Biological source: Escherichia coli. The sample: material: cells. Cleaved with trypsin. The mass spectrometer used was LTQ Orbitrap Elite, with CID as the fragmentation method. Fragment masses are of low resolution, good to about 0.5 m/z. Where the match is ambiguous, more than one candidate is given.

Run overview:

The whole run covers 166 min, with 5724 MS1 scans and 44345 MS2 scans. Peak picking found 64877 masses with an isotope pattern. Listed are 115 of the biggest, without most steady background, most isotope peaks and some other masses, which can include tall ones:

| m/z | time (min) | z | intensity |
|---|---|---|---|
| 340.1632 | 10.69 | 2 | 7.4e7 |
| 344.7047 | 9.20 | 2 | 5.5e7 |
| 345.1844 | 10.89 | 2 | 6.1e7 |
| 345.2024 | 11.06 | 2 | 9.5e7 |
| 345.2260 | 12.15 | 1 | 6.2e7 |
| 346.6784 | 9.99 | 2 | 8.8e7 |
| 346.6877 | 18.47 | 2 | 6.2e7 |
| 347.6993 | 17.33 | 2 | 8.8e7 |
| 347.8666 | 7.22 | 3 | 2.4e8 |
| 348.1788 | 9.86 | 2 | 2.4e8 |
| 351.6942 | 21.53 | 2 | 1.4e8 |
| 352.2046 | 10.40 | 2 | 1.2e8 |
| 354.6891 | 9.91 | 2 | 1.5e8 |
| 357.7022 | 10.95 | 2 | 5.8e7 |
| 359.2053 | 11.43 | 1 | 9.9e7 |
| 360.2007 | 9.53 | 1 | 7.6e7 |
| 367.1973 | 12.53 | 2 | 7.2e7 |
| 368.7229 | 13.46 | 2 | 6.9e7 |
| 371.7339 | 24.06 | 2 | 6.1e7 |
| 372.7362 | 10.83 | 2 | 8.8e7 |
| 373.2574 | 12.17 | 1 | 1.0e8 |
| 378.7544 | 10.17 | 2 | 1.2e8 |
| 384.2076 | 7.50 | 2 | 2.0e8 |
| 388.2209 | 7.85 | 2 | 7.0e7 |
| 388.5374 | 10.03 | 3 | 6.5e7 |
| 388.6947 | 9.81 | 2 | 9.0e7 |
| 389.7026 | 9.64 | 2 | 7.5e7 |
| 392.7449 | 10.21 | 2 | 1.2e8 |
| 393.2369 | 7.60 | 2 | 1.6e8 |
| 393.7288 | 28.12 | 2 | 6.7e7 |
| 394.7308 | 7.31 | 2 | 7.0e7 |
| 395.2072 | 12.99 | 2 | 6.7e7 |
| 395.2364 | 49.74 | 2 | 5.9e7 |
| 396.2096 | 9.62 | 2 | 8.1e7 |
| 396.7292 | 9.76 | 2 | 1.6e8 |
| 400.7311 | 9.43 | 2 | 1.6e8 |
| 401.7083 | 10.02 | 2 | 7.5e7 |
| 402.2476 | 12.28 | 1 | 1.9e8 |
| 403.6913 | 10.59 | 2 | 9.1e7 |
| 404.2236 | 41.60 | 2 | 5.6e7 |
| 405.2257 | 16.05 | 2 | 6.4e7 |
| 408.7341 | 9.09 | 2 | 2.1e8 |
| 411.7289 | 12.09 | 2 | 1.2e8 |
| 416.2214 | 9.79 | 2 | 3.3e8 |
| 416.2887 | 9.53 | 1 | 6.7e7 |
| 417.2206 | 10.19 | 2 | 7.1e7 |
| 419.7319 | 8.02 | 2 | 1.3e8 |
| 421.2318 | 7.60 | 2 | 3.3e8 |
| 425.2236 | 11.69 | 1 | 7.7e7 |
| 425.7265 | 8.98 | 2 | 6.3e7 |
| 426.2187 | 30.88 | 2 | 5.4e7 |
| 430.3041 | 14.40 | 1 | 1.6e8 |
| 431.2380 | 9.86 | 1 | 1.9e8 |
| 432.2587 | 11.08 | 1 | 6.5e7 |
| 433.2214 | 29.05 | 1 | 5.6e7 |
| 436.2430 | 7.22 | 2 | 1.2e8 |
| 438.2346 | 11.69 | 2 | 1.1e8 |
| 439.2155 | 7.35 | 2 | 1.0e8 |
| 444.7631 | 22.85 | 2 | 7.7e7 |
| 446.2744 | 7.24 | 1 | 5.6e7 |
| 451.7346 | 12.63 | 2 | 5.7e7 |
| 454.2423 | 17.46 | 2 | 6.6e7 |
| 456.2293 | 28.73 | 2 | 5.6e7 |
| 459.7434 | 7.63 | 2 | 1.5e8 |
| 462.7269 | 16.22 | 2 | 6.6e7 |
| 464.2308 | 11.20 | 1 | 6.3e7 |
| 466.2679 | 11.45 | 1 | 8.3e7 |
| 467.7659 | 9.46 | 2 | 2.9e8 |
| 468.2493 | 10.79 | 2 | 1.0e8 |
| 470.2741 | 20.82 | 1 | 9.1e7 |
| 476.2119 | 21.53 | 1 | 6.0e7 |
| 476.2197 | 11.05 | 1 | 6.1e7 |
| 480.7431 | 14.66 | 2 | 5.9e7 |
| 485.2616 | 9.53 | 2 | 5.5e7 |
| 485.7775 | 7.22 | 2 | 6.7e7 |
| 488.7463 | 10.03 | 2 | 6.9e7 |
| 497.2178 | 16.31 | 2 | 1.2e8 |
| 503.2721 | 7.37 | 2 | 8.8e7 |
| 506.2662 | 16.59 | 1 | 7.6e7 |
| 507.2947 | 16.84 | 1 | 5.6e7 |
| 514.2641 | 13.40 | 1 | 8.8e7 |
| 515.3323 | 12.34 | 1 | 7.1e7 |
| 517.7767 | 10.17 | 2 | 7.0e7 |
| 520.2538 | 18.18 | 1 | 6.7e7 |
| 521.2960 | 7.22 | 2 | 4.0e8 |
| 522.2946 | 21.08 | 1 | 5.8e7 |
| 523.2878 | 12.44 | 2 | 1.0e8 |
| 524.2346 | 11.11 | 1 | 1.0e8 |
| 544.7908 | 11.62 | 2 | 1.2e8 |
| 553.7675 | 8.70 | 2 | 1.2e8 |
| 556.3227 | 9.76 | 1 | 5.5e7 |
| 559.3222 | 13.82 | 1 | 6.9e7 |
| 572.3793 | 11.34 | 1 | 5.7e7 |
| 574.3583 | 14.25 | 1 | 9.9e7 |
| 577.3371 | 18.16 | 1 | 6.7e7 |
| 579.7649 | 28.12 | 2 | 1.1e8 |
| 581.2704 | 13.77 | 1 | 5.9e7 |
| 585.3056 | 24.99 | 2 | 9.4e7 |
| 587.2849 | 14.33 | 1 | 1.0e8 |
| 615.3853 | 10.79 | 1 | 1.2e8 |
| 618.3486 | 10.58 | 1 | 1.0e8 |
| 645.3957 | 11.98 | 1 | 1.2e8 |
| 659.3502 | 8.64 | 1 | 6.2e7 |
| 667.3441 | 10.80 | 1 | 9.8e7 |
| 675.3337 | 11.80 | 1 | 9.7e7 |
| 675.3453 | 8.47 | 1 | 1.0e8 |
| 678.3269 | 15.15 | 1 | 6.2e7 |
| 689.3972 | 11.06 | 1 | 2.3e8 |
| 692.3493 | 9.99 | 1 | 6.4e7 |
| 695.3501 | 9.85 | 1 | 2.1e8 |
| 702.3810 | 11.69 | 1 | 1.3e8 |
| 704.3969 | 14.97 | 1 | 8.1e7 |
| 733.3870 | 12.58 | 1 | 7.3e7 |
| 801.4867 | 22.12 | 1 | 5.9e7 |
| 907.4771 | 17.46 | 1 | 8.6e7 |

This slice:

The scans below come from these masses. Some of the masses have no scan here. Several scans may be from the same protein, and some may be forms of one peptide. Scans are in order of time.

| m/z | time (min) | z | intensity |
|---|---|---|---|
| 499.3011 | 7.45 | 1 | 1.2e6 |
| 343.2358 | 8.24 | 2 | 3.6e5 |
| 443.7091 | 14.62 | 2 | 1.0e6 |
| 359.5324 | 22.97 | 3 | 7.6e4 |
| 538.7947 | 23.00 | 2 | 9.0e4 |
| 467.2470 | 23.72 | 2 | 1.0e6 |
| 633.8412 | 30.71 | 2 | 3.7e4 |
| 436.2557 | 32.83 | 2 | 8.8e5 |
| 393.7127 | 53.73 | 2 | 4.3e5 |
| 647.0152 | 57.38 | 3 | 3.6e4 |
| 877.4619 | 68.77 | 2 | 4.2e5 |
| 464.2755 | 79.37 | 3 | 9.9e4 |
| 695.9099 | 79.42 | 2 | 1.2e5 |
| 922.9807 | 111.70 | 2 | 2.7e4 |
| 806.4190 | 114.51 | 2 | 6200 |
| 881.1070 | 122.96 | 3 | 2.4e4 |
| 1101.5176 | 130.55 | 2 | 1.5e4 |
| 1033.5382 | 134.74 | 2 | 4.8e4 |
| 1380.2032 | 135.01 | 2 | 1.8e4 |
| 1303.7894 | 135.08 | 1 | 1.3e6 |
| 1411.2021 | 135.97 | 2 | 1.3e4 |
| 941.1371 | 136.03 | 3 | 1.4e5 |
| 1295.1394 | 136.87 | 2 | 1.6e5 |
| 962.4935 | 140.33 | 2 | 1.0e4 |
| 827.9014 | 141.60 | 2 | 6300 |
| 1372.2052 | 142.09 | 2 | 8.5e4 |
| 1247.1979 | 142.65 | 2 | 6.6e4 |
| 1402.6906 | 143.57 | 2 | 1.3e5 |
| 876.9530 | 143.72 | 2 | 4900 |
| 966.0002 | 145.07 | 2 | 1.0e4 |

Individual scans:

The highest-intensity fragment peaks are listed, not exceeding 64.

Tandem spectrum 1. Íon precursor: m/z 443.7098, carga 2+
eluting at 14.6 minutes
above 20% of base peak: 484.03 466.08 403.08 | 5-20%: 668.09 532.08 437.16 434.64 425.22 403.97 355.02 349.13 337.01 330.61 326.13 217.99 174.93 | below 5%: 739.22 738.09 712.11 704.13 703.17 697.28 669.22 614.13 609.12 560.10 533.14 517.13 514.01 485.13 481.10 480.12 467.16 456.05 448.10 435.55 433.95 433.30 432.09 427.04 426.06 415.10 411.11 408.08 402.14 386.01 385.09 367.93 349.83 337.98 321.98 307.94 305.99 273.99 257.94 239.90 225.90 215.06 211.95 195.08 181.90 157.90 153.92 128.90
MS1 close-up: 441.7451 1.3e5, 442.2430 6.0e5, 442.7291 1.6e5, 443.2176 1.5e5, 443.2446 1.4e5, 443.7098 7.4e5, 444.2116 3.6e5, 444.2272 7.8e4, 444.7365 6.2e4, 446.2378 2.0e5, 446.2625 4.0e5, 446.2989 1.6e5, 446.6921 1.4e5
Assignments:
m/z 157.90: y1-NH3
m/z 174.93: y1
m/z 305.99: y2
m/z 330.61: y5++
m/z 337.01: b3-H2O
m/z 355.02: b3
m/z 385.09: y3-H2O
m/z 403.08: y3
m/z 403.97: y3 isotope
m/z 434.64: precursor-H2O++
m/z 456.05: a4
m/z 466.08: b4-H2O
m/z 467.16: b4-H2O isotope
m/z 484.03: b4
m/z 485.13: b4 isotope
m/z 532.08: y4
m/z 533.14: y4 isotope
m/z 712.11: b6
Hits:
1) [-17.0265]-QDKEPMR: 99%

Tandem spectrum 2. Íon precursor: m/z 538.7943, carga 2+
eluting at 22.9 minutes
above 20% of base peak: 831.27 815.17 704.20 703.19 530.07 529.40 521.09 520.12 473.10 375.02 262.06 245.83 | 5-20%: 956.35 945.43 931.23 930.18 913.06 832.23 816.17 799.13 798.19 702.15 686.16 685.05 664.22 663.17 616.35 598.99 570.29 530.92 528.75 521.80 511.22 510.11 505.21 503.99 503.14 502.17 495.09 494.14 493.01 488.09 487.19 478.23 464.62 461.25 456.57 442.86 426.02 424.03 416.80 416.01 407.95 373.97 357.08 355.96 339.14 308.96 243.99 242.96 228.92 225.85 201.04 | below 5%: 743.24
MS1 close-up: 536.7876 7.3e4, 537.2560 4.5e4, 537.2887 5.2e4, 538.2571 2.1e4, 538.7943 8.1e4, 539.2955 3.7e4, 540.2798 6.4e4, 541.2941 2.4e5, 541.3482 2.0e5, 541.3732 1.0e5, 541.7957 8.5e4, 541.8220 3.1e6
Assignments:
m/z 228.92: b2-NH3
m/z 245.83: b2
m/z 262.06: y2
m/z 355.96: b3-H2O
m/z 357.08: y3-H2O or b3-NH3
m/z 373.97: b3
m/z 375.02: y3
m/z 416.01: y7++
m/z 473.10: y8++
m/z 488.09: y4
m/z 530.07: precursor-H2O++
m/z 702.15: b6
m/z 703.19: y6
m/z 704.20: y6 isotope
m/z 798.19: b7-NH3
m/z 815.17: b7
m/z 816.17: b7 isotope
m/z 831.27: y7
m/z 832.23: y7 isotope
m/z 930.18: b8
m/z 931.23: b8 isotope
m/z 945.43: y8
Hits:
1) MNKSQLIDK: 99%

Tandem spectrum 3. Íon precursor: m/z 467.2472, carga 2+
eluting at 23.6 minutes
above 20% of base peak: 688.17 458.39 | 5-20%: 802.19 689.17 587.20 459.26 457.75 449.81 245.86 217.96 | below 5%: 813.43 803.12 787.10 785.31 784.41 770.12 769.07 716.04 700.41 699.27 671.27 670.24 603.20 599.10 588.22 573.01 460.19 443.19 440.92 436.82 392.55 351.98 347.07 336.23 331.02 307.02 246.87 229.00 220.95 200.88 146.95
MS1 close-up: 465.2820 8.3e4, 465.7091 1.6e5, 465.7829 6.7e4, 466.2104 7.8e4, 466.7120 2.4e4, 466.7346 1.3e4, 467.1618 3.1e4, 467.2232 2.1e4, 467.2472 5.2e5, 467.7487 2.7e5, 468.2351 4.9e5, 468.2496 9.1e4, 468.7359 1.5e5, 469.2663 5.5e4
Assignments:
m/z 146.95: y1
m/z 229.00: b2-NH3
m/z 245.86: b2
m/z 331.02: y3
m/z 347.07: b3
m/z 458.39: precursor-H2O++
m/z 587.20: y5
m/z 588.22: y5 isotope
m/z 688.17: y6
m/z 689.17: y6 isotope
m/z 770.12: b7-NH3
m/z 785.31: y7-NH3
m/z 787.10: b7
m/z 802.19: y7
m/z 803.12: y7 isotope
Hits:
1) MNTQQLAK: 99%

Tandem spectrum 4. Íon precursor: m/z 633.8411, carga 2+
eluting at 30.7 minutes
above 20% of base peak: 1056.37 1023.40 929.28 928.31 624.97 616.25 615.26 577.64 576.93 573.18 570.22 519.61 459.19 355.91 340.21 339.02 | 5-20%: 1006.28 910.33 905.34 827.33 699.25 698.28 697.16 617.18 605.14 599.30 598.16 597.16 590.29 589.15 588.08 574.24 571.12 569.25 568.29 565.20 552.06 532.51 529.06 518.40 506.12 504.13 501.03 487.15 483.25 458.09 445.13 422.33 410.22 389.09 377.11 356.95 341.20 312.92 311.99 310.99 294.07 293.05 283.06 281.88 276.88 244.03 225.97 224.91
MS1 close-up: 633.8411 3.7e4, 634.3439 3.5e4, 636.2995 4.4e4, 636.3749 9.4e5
Assignments:
m/z 225.97: y2-H2O
m/z 244.03: y2
m/z 310.99: a3
m/z 339.02: b3
m/z 422.33: b4-H2O
m/z 483.25: y5
m/z 569.25: b5
m/z 570.22: y6
m/z 571.12: y6 isotope
m/z 577.64: y11++
m/z 624.97: precursor-H2O++
m/z 697.16: b6
m/z 698.28: y7
m/z 699.25: y7 isotope
m/z 827.33: y8
m/z 910.33: y9-H2O
m/z 928.31: y9
m/z 929.28: y9 isotope
m/z 1023.40: b10
m/z 1056.37: y10
Hits:
1) LPQTEQSPAAPK: 99%

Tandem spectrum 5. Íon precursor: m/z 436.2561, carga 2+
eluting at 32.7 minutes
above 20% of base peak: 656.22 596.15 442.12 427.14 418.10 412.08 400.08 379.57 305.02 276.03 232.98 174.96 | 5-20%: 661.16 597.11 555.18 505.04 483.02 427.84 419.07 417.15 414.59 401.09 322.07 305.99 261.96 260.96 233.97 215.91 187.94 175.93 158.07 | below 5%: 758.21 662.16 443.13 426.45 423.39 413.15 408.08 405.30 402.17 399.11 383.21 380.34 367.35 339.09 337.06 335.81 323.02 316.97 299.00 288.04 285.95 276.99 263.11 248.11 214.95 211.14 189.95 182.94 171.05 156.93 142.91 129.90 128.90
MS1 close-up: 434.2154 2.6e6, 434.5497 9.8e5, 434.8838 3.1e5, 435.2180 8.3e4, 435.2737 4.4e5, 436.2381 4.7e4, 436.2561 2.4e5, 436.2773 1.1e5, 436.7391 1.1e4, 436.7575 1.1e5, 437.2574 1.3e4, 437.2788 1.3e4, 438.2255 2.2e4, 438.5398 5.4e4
Assignments:
m/z 156.93: y1-H2O
m/z 174.96: y1
m/z 187.94: a2
m/z 215.91: b2
m/z 299.00: b3-H2O
m/z 316.97: b3
m/z 379.57: y7++
m/z 412.08: b4-H2O
m/z 427.14: precursor-H2O++
m/z 442.12: y4
m/z 443.13: y4 isotope
m/z 555.18: y5
m/z 656.22: y6
Hits:
1) NTTIPVAR: 50%

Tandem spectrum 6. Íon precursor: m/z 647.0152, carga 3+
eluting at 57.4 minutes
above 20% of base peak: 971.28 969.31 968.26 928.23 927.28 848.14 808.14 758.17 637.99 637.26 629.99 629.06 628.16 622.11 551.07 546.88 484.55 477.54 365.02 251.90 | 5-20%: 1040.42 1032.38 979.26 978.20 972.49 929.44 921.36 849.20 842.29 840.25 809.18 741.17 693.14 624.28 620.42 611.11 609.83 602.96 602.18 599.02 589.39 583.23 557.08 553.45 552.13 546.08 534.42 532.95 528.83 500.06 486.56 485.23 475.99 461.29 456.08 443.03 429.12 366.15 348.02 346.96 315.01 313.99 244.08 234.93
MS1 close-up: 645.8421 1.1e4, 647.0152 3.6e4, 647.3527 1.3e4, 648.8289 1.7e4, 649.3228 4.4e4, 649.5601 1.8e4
Assignments:
m/z 244.08: y2
m/z 365.02: b8++
m/z 429.12: y4
m/z 484.55: y9++
m/z 486.56: b10++
m/z 557.08: y5
m/z 611.11: b7-NH3
m/z 628.16: b7
m/z 741.17: y7-NH3
m/z 758.17: y7
m/z 842.29: b9
m/z 848.14: b17++
m/z 968.26: y9
m/z 969.31: y9 isotope
m/z 971.28: b10
Hits:
1) GKANTGVTLEPINSQNAPK: 99%

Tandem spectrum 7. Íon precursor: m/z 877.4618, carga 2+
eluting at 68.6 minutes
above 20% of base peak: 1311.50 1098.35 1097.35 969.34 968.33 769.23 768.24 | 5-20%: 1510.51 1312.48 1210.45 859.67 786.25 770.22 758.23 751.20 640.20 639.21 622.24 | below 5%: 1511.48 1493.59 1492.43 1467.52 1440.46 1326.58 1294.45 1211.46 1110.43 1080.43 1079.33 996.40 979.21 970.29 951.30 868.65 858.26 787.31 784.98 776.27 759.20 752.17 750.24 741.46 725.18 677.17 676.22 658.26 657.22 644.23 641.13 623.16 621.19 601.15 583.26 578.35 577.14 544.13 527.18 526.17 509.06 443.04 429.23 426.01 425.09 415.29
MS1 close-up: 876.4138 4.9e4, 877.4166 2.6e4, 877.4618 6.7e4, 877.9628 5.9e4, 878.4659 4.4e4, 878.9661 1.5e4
Against scan 6, this peptide measures about 185.11 Da lighter. The peaks in common include that scan's y7 and y9. Shifted by that mass: scan 6's b7 to 443.04 (b5 here), b9 to 657.22 (b7 here), b10 to 786.25 (b8 here).
Assignments:
m/z 425.09: b5-H2O
m/z 443.04: b5
m/z 526.17: b6-H2O
m/z 544.13: b6
m/z 639.21: b7-H2O
m/z 640.20: b7-NH3
m/z 641.13: b7-NH3 isotope
m/z 644.23: y6
m/z 657.22: b7
m/z 658.26: b7 isotope
m/z 758.23: y7
m/z 759.20: y7 isotope
m/z 768.24: b8-H2O
m/z 769.23: b8-NH3
m/z 770.22: b8-NH3 isotope
m/z 784.98: y15++
m/z 786.25: b8
m/z 787.31: b8 isotope
m/z 951.30: y9-NH3
m/z 968.33: y9
m/z 969.34: y9 isotope
m/z 996.40: b10
m/z 1097.35: y10
m/z 1098.35: y10 isotope
m/z 1110.43: b11
m/z 1210.45: y11
m/z 1211.46: y11 isotope
m/z 1294.45: y12-NH3
m/z 1311.50: y12
m/z 1312.48: y12 isotope
m/z 1493.59: b15-NH3
m/z 1510.51: b15
m/z 1511.48: b15 isotope
Hits:
1) ANTGVTLEPINSQNAPK: 99%

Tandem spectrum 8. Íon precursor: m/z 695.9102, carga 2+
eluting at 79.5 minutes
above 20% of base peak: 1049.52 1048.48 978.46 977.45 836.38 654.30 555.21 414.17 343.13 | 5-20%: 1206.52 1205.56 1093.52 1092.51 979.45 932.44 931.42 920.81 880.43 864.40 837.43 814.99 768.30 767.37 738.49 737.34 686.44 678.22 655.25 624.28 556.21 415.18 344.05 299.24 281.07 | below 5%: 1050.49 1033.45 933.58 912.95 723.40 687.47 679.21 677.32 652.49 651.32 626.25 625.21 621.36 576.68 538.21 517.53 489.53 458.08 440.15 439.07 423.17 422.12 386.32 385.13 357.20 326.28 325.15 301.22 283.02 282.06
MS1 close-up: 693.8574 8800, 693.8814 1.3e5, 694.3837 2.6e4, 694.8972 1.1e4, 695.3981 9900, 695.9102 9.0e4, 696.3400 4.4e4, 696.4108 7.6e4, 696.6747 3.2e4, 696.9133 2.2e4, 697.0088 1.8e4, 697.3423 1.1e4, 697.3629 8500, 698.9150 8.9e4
Assignments:
m/z 281.07: b3-H2O
m/z 299.24: b3
m/z 325.15: y3-H2O
m/z 343.13: y3
m/z 414.17: b4
m/z 415.18: b4 isotope
m/z 440.15: y4-H2O
m/z 458.08: y4
m/z 538.21: y5-NH3
m/z 555.21: y5
m/z 556.21: y5 isotope
m/z 624.28: b6
m/z 625.21: b6 isotope
m/z 654.30: y6
m/z 655.25: y6 isotope
m/z 737.34: b7
m/z 738.49: b7 isotope
m/z 767.37: y7
m/z 768.30: y7 isotope
m/z 836.38: b8
m/z 837.43: b8 isotope
m/z 880.43: y8
m/z 977.45: y9
m/z 978.46: y9 isotope
m/z 1048.48: b10
m/z 1049.52: b10 isotope
m/z 1092.51: y10
m/z 1093.52: y10 isotope
m/z 1205.56: y11
m/z 1206.52: y11 isotope
Hits:
1) GKIDPILVPDPAR: 99%

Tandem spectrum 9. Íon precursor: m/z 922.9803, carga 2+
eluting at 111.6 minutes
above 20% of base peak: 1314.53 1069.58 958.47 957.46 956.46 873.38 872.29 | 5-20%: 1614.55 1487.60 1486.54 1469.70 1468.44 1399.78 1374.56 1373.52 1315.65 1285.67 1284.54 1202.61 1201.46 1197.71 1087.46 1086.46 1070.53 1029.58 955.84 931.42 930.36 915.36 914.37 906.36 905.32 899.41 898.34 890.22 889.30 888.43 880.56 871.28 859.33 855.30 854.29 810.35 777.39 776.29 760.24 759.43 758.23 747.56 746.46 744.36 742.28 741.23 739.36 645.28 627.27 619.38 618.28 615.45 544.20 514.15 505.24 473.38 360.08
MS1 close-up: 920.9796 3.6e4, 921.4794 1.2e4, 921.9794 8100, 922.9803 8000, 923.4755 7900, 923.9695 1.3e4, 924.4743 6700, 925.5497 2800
Assignments:
m/z 505.24: y5
m/z 544.20: b5-NH3
m/z 618.28: y6
m/z 619.38: y6 isotope
m/z 746.46: y7
m/z 758.23: b7-H2O
m/z 776.29: b7
m/z 859.33: y8
m/z 871.28: b8-H2O
m/z 872.29: b8-NH3
m/z 889.30: b8
m/z 890.22: b8 isotope
m/z 956.46: y9
m/z 957.46: y9 isotope
m/z 1069.58: y10
m/z 1070.53: y10 isotope
m/z 1197.71: y11
m/z 1284.54: y12
m/z 1285.67: y12 isotope
Hits:
1) LSMDNSQLPLQLTGEAK: 99%

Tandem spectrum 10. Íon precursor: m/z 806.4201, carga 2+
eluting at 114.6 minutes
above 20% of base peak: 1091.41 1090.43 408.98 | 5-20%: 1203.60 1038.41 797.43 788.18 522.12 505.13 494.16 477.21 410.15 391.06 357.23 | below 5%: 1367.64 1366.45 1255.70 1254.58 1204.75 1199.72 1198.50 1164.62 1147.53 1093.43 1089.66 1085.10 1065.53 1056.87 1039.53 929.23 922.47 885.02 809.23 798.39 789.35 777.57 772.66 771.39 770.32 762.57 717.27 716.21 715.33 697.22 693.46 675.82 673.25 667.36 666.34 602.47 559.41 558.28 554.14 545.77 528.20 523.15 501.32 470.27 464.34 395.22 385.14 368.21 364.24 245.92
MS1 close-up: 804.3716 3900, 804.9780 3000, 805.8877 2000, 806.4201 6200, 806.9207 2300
Assignments:
m/z 245.92: b2
m/z 391.06: b3-H2O
m/z 408.98: b3
m/z 410.15: b3 isotope
m/z 494.16: a4
m/z 501.32: y5-H2O
m/z 505.13: b4-NH3
m/z 522.12: b4
m/z 523.15: b4 isotope
m/z 545.77: y11++
m/z 666.34: y6
m/z 673.25: b6-NH3
m/z 797.43: precursor-H2O++
m/z 922.47: y9
m/z 929.23: b9-NH3
m/z 1090.43: y11
m/z 1091.41: y11 isotope
m/z 1093.43: b10
m/z 1147.53: b11-NH3
m/z 1203.60: y12
m/z 1204.75: y12 isotope
Hits:
1) MNYLPANAAFASTLK: 99%

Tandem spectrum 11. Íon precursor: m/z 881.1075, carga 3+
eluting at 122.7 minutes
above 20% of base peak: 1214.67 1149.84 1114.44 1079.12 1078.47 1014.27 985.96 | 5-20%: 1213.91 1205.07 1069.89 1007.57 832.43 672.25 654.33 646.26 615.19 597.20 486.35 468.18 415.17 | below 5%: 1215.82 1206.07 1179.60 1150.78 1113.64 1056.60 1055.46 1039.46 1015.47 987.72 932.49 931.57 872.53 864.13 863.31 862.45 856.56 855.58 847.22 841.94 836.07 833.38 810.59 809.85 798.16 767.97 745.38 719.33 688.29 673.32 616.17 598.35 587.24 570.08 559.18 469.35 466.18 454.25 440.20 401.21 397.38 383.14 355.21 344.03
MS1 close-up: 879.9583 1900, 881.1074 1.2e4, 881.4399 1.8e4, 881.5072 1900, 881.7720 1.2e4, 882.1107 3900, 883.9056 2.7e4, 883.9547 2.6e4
Assignments:
m/z 344.03: b3
m/z 415.17: b4
m/z 454.25: y4
m/z 468.18: b5-H2O
m/z 469.35: b5-H2O isotope
m/z 486.35: b5
m/z 597.20: b6-H2O
m/z 598.35: b6-H2O isotope
m/z 615.19: b6
m/z 616.17: b6 isotope
m/z 672.25: b7
m/z 673.32: b7 isotope
m/z 855.58: y15++
m/z 985.96: y17++
m/z 1014.27: y18++
m/z 1078.47: y19++
m/z 1114.44: y20++
m/z 1149.84: y21++
m/z 1213.91: y22++
Hits:
1) TIEAAEGPYGEEGMIVQQFHPLPK: 90%

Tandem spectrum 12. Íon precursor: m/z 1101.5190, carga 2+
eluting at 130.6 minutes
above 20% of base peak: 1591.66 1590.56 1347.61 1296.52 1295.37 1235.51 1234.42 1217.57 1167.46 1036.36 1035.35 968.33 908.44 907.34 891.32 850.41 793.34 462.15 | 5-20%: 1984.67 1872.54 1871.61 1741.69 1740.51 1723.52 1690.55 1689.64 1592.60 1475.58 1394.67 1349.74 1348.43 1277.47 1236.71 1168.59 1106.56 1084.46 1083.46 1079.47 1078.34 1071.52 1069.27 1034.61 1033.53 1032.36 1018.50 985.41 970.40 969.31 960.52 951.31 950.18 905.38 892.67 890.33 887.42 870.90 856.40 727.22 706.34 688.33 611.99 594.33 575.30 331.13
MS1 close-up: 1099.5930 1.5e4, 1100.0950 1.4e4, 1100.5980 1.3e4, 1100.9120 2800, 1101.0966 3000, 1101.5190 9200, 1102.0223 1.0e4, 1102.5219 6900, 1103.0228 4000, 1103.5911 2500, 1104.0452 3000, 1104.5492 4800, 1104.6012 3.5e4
Assignments:
m/z 331.13: y3
m/z 462.15: y4
m/z 575.30: y5
m/z 611.99: b5
m/z 688.33: y6-H2O
m/z 706.34: y6
m/z 727.22: b6
m/z 793.34: y7
m/z 850.41: y8
m/z 890.33: y9-NH3
m/z 907.34: y9
m/z 908.44: y9 isotope
m/z 950.18: b8-H2O
m/z 968.33: b8
m/z 969.31: b8 isotope
m/z 1035.35: y10
m/z 1036.36: y10 isotope
m/z 1078.34: b9-H2O
m/z 1079.47: b9-NH3
m/z 1106.56: y11
m/z 1167.46: b10
m/z 1168.59: b10 isotope
m/z 1217.57: y12-NH3
m/z 1234.42: y12
m/z 1235.51: y12 isotope
m/z 1277.47: b11-H2O
m/z 1295.37: b11
m/z 1296.52: b11 isotope
m/z 1347.61: y13
m/z 1348.43: y13 isotope
m/z 1475.58: y14
m/z 1590.56: y15
m/z 1591.66: y15 isotope
m/z 1689.64: y16
m/z 1690.55: y16 isotope
m/z 1723.52: b16-NH3
m/z 1740.51: b16
m/z 1741.69: b16 isotope
m/z 1871.61: b17
m/z 1872.54: b17 isotope
m/z 1984.67: b18
Hits:
1) M[+15.9949]DSYVDQLQAQGGSMIMLAK: 99%

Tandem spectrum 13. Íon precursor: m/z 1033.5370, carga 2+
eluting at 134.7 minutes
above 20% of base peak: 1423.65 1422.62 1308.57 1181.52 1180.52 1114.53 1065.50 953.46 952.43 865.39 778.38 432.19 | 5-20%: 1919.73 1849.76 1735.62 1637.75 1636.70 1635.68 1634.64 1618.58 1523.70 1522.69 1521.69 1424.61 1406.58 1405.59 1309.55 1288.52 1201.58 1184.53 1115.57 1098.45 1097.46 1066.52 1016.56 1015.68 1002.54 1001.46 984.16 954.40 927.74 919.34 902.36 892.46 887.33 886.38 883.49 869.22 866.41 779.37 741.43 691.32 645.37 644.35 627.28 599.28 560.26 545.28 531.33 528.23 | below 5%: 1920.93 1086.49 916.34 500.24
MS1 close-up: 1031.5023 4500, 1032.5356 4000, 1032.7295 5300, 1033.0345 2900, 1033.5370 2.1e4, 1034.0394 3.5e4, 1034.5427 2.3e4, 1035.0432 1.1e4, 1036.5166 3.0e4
Assignments:
m/z 432.19: y4
m/z 528.23: b5-NH3
m/z 545.28: b5
m/z 560.26: y5
m/z 627.28: b6-NH3
m/z 644.35: b6
m/z 645.37: b6 isotope
m/z 691.32: y6
m/z 741.43: b7-NH3
m/z 778.38: y7
m/z 779.37: y7 isotope
m/z 865.39: y8
m/z 866.41: y8 isotope
m/z 886.38: b8
m/z 887.33: b8 isotope
m/z 927.74: y17++
m/z 952.43: y9
m/z 953.46: y9 isotope
m/z 984.16: y18++
m/z 1001.46: b9
m/z 1002.54: b9 isotope
m/z 1065.50: y10
m/z 1066.52: y10 isotope
m/z 1086.49: a10
m/z 1097.46: b10-NH3
m/z 1098.45: b10-NH3 isotope
m/z 1114.53: b10
m/z 1115.57: b10 isotope
m/z 1180.52: y11
m/z 1181.52: y11 isotope
m/z 1184.53: b11-NH3
m/z 1201.58: b11
m/z 1288.52: b12
m/z 1308.57: y12
m/z 1309.55: y12 isotope
m/z 1405.59: y13-NH3
m/z 1406.58: y13-NH3 isotope
m/z 1422.62: y13
m/z 1423.65: y13 isotope
m/z 1521.69: y14
m/z 1522.69: y14 isotope
m/z 1634.64: b15
m/z 1635.68: y15
m/z 1636.70: y15 isotope
Hits:
1) VIAFNVNQDISSSMQTLAK: 99%

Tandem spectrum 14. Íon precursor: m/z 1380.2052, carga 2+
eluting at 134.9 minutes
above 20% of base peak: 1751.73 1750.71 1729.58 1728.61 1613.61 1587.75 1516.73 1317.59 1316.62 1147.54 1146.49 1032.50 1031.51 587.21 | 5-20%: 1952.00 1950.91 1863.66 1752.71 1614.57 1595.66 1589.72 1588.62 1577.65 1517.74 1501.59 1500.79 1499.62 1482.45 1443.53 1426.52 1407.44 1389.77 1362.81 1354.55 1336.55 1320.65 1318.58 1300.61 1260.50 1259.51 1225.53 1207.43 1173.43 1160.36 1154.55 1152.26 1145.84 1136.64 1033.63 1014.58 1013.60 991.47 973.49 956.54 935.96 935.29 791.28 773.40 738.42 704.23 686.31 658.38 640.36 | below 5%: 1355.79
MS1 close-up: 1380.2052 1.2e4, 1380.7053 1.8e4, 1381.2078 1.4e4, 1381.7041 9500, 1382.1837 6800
Assignments:
m/z 587.21: y6
m/z 686.31: y7
m/z 704.23: b7-H2O
m/z 791.28: b8-H2O
m/z 991.47: b10-H2O
m/z 1031.51: y10
m/z 1032.50: y10 isotope
m/z 1146.49: y11
m/z 1147.54: y11 isotope
m/z 1154.55: b11-H2O
m/z 1225.53: b12-H2O
m/z 1259.51: y12
m/z 1260.50: y12 isotope
m/z 1316.62: y13
m/z 1317.59: y13 isotope
m/z 1320.65: y26-H2O++
m/z 1354.55: b13-H2O
m/z 1426.52: b14-NH3
m/z 1443.53: b14
m/z 1499.62: y15-NH3
m/z 1516.73: y15
m/z 1517.74: y15 isotope
m/z 1587.75: y16
m/z 1588.62: y16 isotope
m/z 1595.66: b16-H2O
m/z 1613.61: b16
m/z 1614.57: b16 isotope
m/z 1728.61: b17
m/z 1729.58: b17 isotope
m/z 1750.71: y17
m/z 1751.73: y17 isotope
m/z 1950.91: y19
m/z 1952.00: y19 isotope
Hits:
1) TTTTAM[+15.9949]VSSIYAEAGLDPTFVNGGLVK: 90%

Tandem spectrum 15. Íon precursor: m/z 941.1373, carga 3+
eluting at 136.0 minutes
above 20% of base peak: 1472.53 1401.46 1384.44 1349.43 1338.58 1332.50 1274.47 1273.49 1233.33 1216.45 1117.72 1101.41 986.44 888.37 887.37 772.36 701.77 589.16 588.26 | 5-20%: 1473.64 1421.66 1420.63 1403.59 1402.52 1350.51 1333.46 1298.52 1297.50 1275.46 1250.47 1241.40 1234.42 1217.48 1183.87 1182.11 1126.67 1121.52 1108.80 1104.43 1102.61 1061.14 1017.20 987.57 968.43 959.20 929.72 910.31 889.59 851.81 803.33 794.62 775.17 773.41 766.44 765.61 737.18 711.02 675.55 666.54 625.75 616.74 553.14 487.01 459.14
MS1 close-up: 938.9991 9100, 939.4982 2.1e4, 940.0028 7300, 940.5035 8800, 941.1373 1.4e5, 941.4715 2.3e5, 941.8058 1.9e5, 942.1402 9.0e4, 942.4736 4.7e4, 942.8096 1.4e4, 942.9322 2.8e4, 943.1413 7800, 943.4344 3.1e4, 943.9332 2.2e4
Assignments:
m/z 459.14: y4
m/z 553.14: b5-H2O
m/z 588.26: y5
m/z 589.16: y5 isotope
m/z 625.75: b12++
m/z 675.55: b13++
m/z 701.77: y13++ or b14-H2O++
m/z 711.02: b14++
m/z 772.36: y7
m/z 773.41: y7 isotope
m/z 803.33: b16++
m/z 851.81: b17-H2O++
m/z 887.37: y8
m/z 888.37: y8 isotope
m/z 968.43: y9-H2O or b19++
m/z 986.44: y9
m/z 987.57: y9 isotope
m/z 1061.14: b21++
m/z 1101.41: y10
m/z 1102.61: y10 isotope
m/z 1104.43: b11-NH3
m/z 1117.72: b22++ or y22-NH3++
m/z 1121.52: b11
m/z 1182.11: b23++
m/z 1216.45: y11
m/z 1217.48: y11 isotope
m/z 1250.47: b12
m/z 1273.49: y12
m/z 1274.47: y12 isotope
m/z 1297.50: y25++
m/z 1401.46: y13
m/z 1402.52: y13 isotope
m/z 1420.63: b14
m/z 1421.66: b14 isotope
m/z 1472.53: y14
m/z 1473.64: y14 isotope
Hits:
1) QVIDDAAAHLSEVAQGDDVDAIEQAIK: 99%

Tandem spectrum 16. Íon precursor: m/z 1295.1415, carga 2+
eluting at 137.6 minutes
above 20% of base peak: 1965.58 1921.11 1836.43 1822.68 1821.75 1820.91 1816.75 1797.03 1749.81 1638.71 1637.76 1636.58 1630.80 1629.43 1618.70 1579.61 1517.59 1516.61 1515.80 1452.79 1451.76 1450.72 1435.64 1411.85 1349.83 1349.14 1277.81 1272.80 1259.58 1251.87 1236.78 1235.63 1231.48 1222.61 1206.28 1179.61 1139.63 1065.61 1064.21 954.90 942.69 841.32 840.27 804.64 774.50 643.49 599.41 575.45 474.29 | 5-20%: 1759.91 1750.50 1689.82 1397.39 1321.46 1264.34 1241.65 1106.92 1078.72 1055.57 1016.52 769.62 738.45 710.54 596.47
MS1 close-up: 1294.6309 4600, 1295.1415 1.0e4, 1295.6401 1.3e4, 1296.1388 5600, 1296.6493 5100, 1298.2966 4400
Assignments:
m/z 474.29: y4
m/z 575.45: y5
m/z 738.45: y6
m/z 769.62: b8
m/z 840.27: b9
m/z 1139.63: b12
m/z 1179.61: y9
m/z 1222.61: b13-H2O
m/z 1349.83: y11
m/z 1450.72: y12
m/z 1579.61: y13
m/z 1618.70: y14-H2O
m/z 1636.58: y14
m/z 1637.76: y14 isotope
m/z 1749.81: y15
m/z 1820.91: y16
Hits:
1) LAAEEGVVALGETGLDYYYTPETK: 90%

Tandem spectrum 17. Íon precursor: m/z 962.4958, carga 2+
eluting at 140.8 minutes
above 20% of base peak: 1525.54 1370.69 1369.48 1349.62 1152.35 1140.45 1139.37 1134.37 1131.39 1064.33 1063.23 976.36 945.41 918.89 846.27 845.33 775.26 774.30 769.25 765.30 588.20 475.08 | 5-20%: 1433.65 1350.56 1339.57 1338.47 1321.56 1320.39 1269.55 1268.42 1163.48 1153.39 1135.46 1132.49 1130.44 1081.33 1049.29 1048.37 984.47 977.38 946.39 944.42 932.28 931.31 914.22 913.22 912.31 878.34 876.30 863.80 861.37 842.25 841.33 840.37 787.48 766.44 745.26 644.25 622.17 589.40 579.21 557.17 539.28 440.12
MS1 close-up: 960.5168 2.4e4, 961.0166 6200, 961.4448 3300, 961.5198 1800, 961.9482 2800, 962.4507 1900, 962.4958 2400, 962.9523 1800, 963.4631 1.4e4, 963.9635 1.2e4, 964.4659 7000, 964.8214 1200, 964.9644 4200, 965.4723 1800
Assignments:
m/z 557.17: b5-H2O
m/z 579.21: y5
m/z 765.30: y7
m/z 766.44: y7 isotope
m/z 861.37: y8-NH3
m/z 876.30: b8
m/z 878.34: y8
m/z 913.22: y17++
m/z 1048.37: y10
m/z 1163.48: y11
m/z 1349.62: y13
m/z 1350.56: y13 isotope
Hits:
1) VTFQVDADGLLSVTAMEK: 90%

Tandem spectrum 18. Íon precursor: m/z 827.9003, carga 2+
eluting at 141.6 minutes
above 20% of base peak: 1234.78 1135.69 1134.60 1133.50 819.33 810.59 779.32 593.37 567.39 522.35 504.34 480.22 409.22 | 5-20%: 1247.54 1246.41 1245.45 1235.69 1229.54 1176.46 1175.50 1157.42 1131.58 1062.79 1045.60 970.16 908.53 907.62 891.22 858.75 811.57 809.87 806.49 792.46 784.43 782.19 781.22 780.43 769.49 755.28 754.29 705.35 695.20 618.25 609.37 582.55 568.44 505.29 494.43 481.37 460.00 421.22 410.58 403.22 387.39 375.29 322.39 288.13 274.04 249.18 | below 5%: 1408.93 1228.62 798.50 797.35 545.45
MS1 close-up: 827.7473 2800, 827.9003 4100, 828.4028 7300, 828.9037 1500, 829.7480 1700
Assignments:
m/z 249.18: b2
m/z 288.13: b3-H2O
m/z 322.39: y2
m/z 403.22: b4-H2O
m/z 409.22: y3
m/z 421.22: b4
m/z 480.22: y4
m/z 481.37: y4 isotope
m/z 494.43: a5
m/z 504.34: b5-H2O
m/z 505.29: b5-H2O isotope
m/z 522.35: b5
m/z 567.39: y9++
m/z 593.37: y5
m/z 754.29: y13++
m/z 779.32: y6
m/z 780.43: y6 isotope
m/z 907.62: y7
m/z 908.53: y7 isotope
m/z 1045.60: b9-NH3
m/z 1133.50: y9
m/z 1134.60: y9 isotope
m/z 1157.42: b10-H2O
m/z 1175.50: b10
m/z 1176.46: b10 isotope
m/z 1228.62: b11-H2O
m/z 1229.54: b11-NH3
m/z 1234.78: y10
m/z 1235.69: y10 isotope
m/z 1246.41: b11
m/z 1247.54: b11 isotope
Hits:
1) FTGDTPEQWLASFR: 99%

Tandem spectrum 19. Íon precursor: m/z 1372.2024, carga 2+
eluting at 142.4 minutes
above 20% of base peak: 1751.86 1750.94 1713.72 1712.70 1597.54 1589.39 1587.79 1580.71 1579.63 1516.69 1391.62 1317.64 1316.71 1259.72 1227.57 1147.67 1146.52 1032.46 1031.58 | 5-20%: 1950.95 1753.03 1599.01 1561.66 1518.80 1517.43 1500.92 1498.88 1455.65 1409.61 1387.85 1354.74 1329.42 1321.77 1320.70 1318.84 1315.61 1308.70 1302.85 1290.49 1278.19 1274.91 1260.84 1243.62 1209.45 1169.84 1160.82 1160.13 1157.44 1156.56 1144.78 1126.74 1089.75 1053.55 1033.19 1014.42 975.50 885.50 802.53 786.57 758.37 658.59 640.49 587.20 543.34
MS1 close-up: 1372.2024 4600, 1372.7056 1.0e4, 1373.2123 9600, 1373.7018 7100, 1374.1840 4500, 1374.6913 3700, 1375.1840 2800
Compared with scan 14, the neutral mass is about 16.01 Da lighter. Recurring here: that scan's y10, y11, y12, y13, y15, y16, y17 and y19. Shifted by that mass: scan 14's b16 to 1597.54, b17 to 1712.70.
Assignments:
m/z 587.20: y6
m/z 975.50: b10-H2O
m/z 1014.42: y10-NH3
m/z 1031.58: y10
m/z 1032.46: y10 isotope
m/z 1146.52: y11
m/z 1147.67: y11 isotope
m/z 1156.56: b11
m/z 1157.44: b11 isotope
m/z 1209.45: b12-H2O
m/z 1227.57: b12
m/z 1259.72: y12
m/z 1260.84: y12 isotope
m/z 1316.71: y13
m/z 1317.64: y13 isotope
m/z 1387.85: y14
m/z 1409.61: b14-H2O
m/z 1516.69: y15
m/z 1579.63: b16-H2O
m/z 1587.79: y16
m/z 1597.54: b16
m/z 1712.70: b17
m/z 1713.72: b17 isotope
m/z 1750.94: y17
m/z 1751.86: y17 isotope
m/z 1950.95: y19
Hits:
1) TTTTAMVSSIYAEAGLDPTFVNGGLVK: 90%

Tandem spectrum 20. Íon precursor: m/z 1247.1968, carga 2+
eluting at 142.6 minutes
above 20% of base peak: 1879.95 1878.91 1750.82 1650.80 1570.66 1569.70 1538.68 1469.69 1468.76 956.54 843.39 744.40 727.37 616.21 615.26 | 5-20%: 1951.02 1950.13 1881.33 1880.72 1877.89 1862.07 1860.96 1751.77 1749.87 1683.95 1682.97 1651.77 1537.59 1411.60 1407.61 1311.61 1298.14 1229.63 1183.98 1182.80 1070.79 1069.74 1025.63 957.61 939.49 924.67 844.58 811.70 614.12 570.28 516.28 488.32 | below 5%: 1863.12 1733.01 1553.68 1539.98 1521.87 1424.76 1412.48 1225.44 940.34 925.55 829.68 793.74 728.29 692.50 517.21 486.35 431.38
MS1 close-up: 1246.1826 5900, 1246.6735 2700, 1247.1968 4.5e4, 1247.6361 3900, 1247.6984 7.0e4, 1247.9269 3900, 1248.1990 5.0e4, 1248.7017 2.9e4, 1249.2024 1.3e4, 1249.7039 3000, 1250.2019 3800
Assignments:
m/z 431.38: y4
m/z 488.32: y5
m/z 516.28: a5
m/z 615.26: b6
m/z 616.21: y7
m/z 727.37: y8-NH3
m/z 728.29: y8-NH3 isotope
m/z 744.40: y8
m/z 843.39: y9
m/z 844.58: y9 isotope
m/z 924.67: b9
m/z 925.55: b9 isotope
m/z 939.49: y10-NH3
m/z 940.34: y10-NH3 isotope
m/z 956.54: y10
m/z 957.61: y10 isotope
m/z 1025.63: b10
m/z 1069.74: y11
m/z 1070.79: y11 isotope
m/z 1182.80: y12
m/z 1183.98: y12 isotope
m/z 1311.61: b13
m/z 1407.61: b14-NH3
m/z 1411.60: y14
m/z 1412.48: y14 isotope
m/z 1424.76: b14
m/z 1468.76: y15
m/z 1469.69: y15 isotope
m/z 1537.59: b15
m/z 1569.70: y16
m/z 1570.66: y16 isotope
m/z 1650.80: b16
m/z 1651.77: b16 isotope
m/z 1682.97: y17
m/z 1683.95: y17 isotope
m/z 1733.01: b17-NH3
m/z 1749.87: b17
m/z 1860.96: b18-NH3 or y19-H2O
m/z 1877.89: b18
m/z 1878.91: y19
m/z 1879.95: y19 isotope
m/z 1950.13: y20
m/z 1951.02: y20 isotope
Hits:
1) VAEMLAPVLTGNDLILVQGAGNIGK: 99%

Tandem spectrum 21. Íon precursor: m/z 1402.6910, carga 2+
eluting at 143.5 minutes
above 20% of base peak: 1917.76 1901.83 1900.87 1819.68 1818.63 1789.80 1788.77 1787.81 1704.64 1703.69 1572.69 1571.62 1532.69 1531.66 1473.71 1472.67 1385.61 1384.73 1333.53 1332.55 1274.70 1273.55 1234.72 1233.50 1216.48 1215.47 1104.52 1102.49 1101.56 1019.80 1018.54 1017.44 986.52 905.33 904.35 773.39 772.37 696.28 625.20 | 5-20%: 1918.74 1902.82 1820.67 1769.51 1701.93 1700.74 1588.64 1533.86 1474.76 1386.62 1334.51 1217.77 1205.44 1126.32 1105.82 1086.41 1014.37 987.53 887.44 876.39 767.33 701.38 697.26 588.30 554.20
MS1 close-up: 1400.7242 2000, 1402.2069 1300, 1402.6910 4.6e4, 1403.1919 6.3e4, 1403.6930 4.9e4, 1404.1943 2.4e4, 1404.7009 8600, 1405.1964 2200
Compared with scan 15, this peptide measures about 17.02 Da lighter. Shared peaks include scan 15's y5, y7, y8, y9, y10, y12 and y14. Moved by the same mass: scan 15's b11 to 1104.52, b12 to 1233.50.
Assignments:
m/z 554.20: b5
m/z 588.30: y5
m/z 625.20: b6
m/z 696.28: b7
m/z 697.26: b7 isotope
m/z 701.38: y6
m/z 767.33: b8
m/z 772.37: y7
m/z 773.39: y7 isotope
m/z 876.39: a9
m/z 887.44: y8
m/z 904.35: b9
m/z 905.33: b9 isotope
m/z 986.52: y9
m/z 987.53: y9 isotope
m/z 1017.44: b10
m/z 1018.54: b10 isotope
m/z 1086.41: b11-H2O
m/z 1101.56: y10
m/z 1102.49: y10 isotope
m/z 1104.52: b11
m/z 1126.32: y22++
m/z 1205.44: a12
m/z 1215.47: b12-H2O
m/z 1233.50: b12
m/z 1273.55: y12
m/z 1274.70: y12 isotope
m/z 1332.55: b13
m/z 1333.53: b13 isotope
m/z 1472.67: y14
m/z 1473.71: y14 isotope
m/z 1531.66: b15
m/z 1532.69: b15 isotope
m/z 1571.62: y15
m/z 1572.69: y15 isotope
m/z 1588.64: b16
m/z 1700.74: y16
m/z 1701.93: y16 isotope
m/z 1703.69: b17
m/z 1704.64: b17 isotope
m/z 1787.81: y17
m/z 1788.77: y17 isotope
m/z 1818.63: b18
m/z 1819.68: b18 isotope
m/z 1900.87: y18
m/z 1901.83: y18 isotope
m/z 1917.76: b19
m/z 1918.74: b19 isotope
Hits:
1) [-17.0265]-QVIDDAAAHLSEVAQGDDVDAIEQAIK: 99%

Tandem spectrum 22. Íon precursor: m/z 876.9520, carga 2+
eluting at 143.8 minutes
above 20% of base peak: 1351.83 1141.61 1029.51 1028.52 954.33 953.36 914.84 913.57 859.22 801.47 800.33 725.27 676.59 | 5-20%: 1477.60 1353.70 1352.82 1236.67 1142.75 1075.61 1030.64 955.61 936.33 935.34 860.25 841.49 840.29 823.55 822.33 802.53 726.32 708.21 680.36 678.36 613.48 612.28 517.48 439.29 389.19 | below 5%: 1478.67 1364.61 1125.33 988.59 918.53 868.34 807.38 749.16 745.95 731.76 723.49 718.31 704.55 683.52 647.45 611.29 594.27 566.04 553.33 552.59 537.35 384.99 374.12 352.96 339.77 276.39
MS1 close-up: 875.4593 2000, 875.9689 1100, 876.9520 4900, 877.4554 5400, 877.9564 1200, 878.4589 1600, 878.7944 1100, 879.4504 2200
Assignments:
m/z 374.12: a4
m/z 384.99: b4-NH3
m/z 389.19: y3
m/z 517.48: y4
m/z 594.27: b6-H2O
m/z 612.28: b6
m/z 613.48: b6 isotope
m/z 676.59: y11++
m/z 708.21: b7-NH3
m/z 725.27: b7
m/z 726.32: b7 isotope
m/z 800.33: y6
m/z 801.47: y6 isotope
m/z 822.33: b8-H2O
m/z 840.29: b8
m/z 841.49: b8 isotope
m/z 913.57: y7
m/z 935.34: b9-H2O
m/z 936.33: b9-NH3
m/z 953.36: b9
m/z 954.33: b9 isotope
m/z 1028.52: y8
m/z 1029.51: y8 isotope
m/z 1141.61: y9
m/z 1142.75: y9 isotope
m/z 1351.83: y11
m/z 1352.82: y11 isotope
m/z 1364.61: b12
m/z 1477.60: b13
m/z 1478.67: b13 isotope
Hits:
1) DNGDPLLDLPWQITR: 99%

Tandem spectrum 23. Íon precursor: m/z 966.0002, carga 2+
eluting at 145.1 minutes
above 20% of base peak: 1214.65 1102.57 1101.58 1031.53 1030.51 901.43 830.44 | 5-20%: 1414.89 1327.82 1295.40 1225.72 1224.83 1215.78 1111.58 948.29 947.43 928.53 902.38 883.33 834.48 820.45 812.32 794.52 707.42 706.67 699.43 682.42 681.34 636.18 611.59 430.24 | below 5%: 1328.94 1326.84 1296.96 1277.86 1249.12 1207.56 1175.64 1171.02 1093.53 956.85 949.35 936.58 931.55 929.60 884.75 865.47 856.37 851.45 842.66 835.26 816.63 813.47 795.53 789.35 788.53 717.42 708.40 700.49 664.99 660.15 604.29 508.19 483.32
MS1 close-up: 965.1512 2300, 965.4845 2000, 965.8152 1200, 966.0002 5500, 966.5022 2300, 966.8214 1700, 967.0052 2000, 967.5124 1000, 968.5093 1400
Assignments:
m/z 430.24: b5
m/z 508.19: y4
m/z 604.29: b7
m/z 636.18: y6
m/z 699.43: b8-H2O
m/z 700.49: b8-H2O isotope
m/z 707.42: y7
m/z 708.40: y7 isotope
m/z 717.42: b8
m/z 812.32: b9-H2O
m/z 813.47: b9-H2O isotope
m/z 820.45: y8
m/z 830.44: b9
m/z 883.33: b10-H2O
m/z 901.43: b10
m/z 902.38: b10 isotope
m/z 1030.51: y10
m/z 1031.53: y10 isotope
m/z 1093.53: b12-H2O
m/z 1101.58: y11
m/z 1102.57: y11 isotope
m/z 1111.58: b12
m/z 1214.65: y12
m/z 1215.78: y12 isotope
m/z 1224.83: b13
m/z 1225.72: b13 isotope
m/z 1295.40: b14
m/z 1327.82: y13
m/z 1328.94: y13 isotope
m/z 1414.89: y14
Hits:
1) GGEADSSLIAPLLAGAFADR: 99%

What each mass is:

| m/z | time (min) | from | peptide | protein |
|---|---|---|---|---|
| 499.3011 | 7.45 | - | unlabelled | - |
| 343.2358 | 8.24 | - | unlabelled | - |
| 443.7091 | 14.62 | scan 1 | [-17.0265]-QDKEPMR | murC |
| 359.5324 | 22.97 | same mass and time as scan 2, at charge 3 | MNKSQLIDK | hupB |
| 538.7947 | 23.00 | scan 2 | MNKSQLIDK | hupB |
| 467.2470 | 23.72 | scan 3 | MNTQQLAK | murC |
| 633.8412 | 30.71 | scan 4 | LPQTEQSPAAPK | ydbH |
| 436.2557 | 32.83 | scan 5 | NTTIPVAR (only a guess) | hscA, if the peptide is right |
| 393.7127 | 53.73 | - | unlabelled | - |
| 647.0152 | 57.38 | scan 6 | GKANTGVTLEPINSQNAPK | gadC |
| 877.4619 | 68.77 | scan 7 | ANTGVTLEPINSQNAPK | gadC |
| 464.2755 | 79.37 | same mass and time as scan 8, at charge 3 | GKIDPILVPDPAR | murC |
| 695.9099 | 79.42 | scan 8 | GKIDPILVPDPAR | murC |
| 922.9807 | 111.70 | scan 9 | LSMDNSQLPLQLTGEAK | ydbH |
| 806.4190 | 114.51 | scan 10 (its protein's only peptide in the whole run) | MNYLPANAAFASTLK | queG (rests on one peptide) |
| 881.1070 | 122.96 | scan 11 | TIEAAEGPYGEEGMIVQQFHPLPK | ygiC |
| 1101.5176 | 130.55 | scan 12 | M[+15.9949]DSYVDQLQAQGGSMIMLAK | fumA |
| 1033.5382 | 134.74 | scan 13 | VIAFNVNQDISSSMQTLAK | rseB |
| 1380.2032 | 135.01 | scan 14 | TTTTAM[+15.9949]VSSIYAEAGLDPTFVNGGLVK | murC |
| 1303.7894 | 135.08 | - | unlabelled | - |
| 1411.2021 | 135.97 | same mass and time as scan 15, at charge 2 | QVIDDAAAHLSEVAQGDDVDAIEQAIK | hscA |
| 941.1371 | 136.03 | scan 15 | QVIDDAAAHLSEVAQGDDVDAIEQAIK | hscA |
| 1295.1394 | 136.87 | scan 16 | LAAEEGVVALGETGLDYYYTPETK | ycfH |
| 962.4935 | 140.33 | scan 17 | VTFQVDADGLLSVTAMEK | hscA |
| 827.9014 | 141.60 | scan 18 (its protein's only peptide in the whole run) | FTGDTPEQWLASFR | yrdB (rests on one peptide) |
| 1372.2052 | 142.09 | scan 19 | TTTTAMVSSIYAEAGLDPTFVNGGLVK | murC |
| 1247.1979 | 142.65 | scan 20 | VAEMLAPVLTGNDLILVQGAGNIGK | murC |
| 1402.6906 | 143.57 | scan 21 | [-17.0265]-QVIDDAAAHLSEVAQGDDVDAIEQAIK | hscA |
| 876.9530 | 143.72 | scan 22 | DNGDPLLDLPWQITR | ydbH |
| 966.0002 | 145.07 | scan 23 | GGEADSSLIAPLLAGAFADR | hrpB |

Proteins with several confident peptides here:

- Scans 1, 3, 8, 14, 19 and 20: 5 peptides of UDP-N-acetylmuramate--L-alanine ligase (murC, P17952). These scans cover residues 1-8, 131-157, 277-283 and 433-470 of its 491 residues.
- Scans 4, 9 and 22: 3 peptides of Probable phospholipid transport protein YdbH (ydbH, P52645). These scans cover residues 102-113, 242-256 and 321-337 of its 879 residues.
- Scans 6 and 7: 2 peptides of Glutamate/gamma-aminobutyrate antiporter (gadC, P58229). These scans cover residues 471-489 of its 511 residues.
- Scans 15, 17 and 21: 2 peptides of Chaperone protein HscA (hscA, P0A6Z2). These scans cover residues 471-488 and 560-586 of its 616 residues. Scan 5 may belong here too.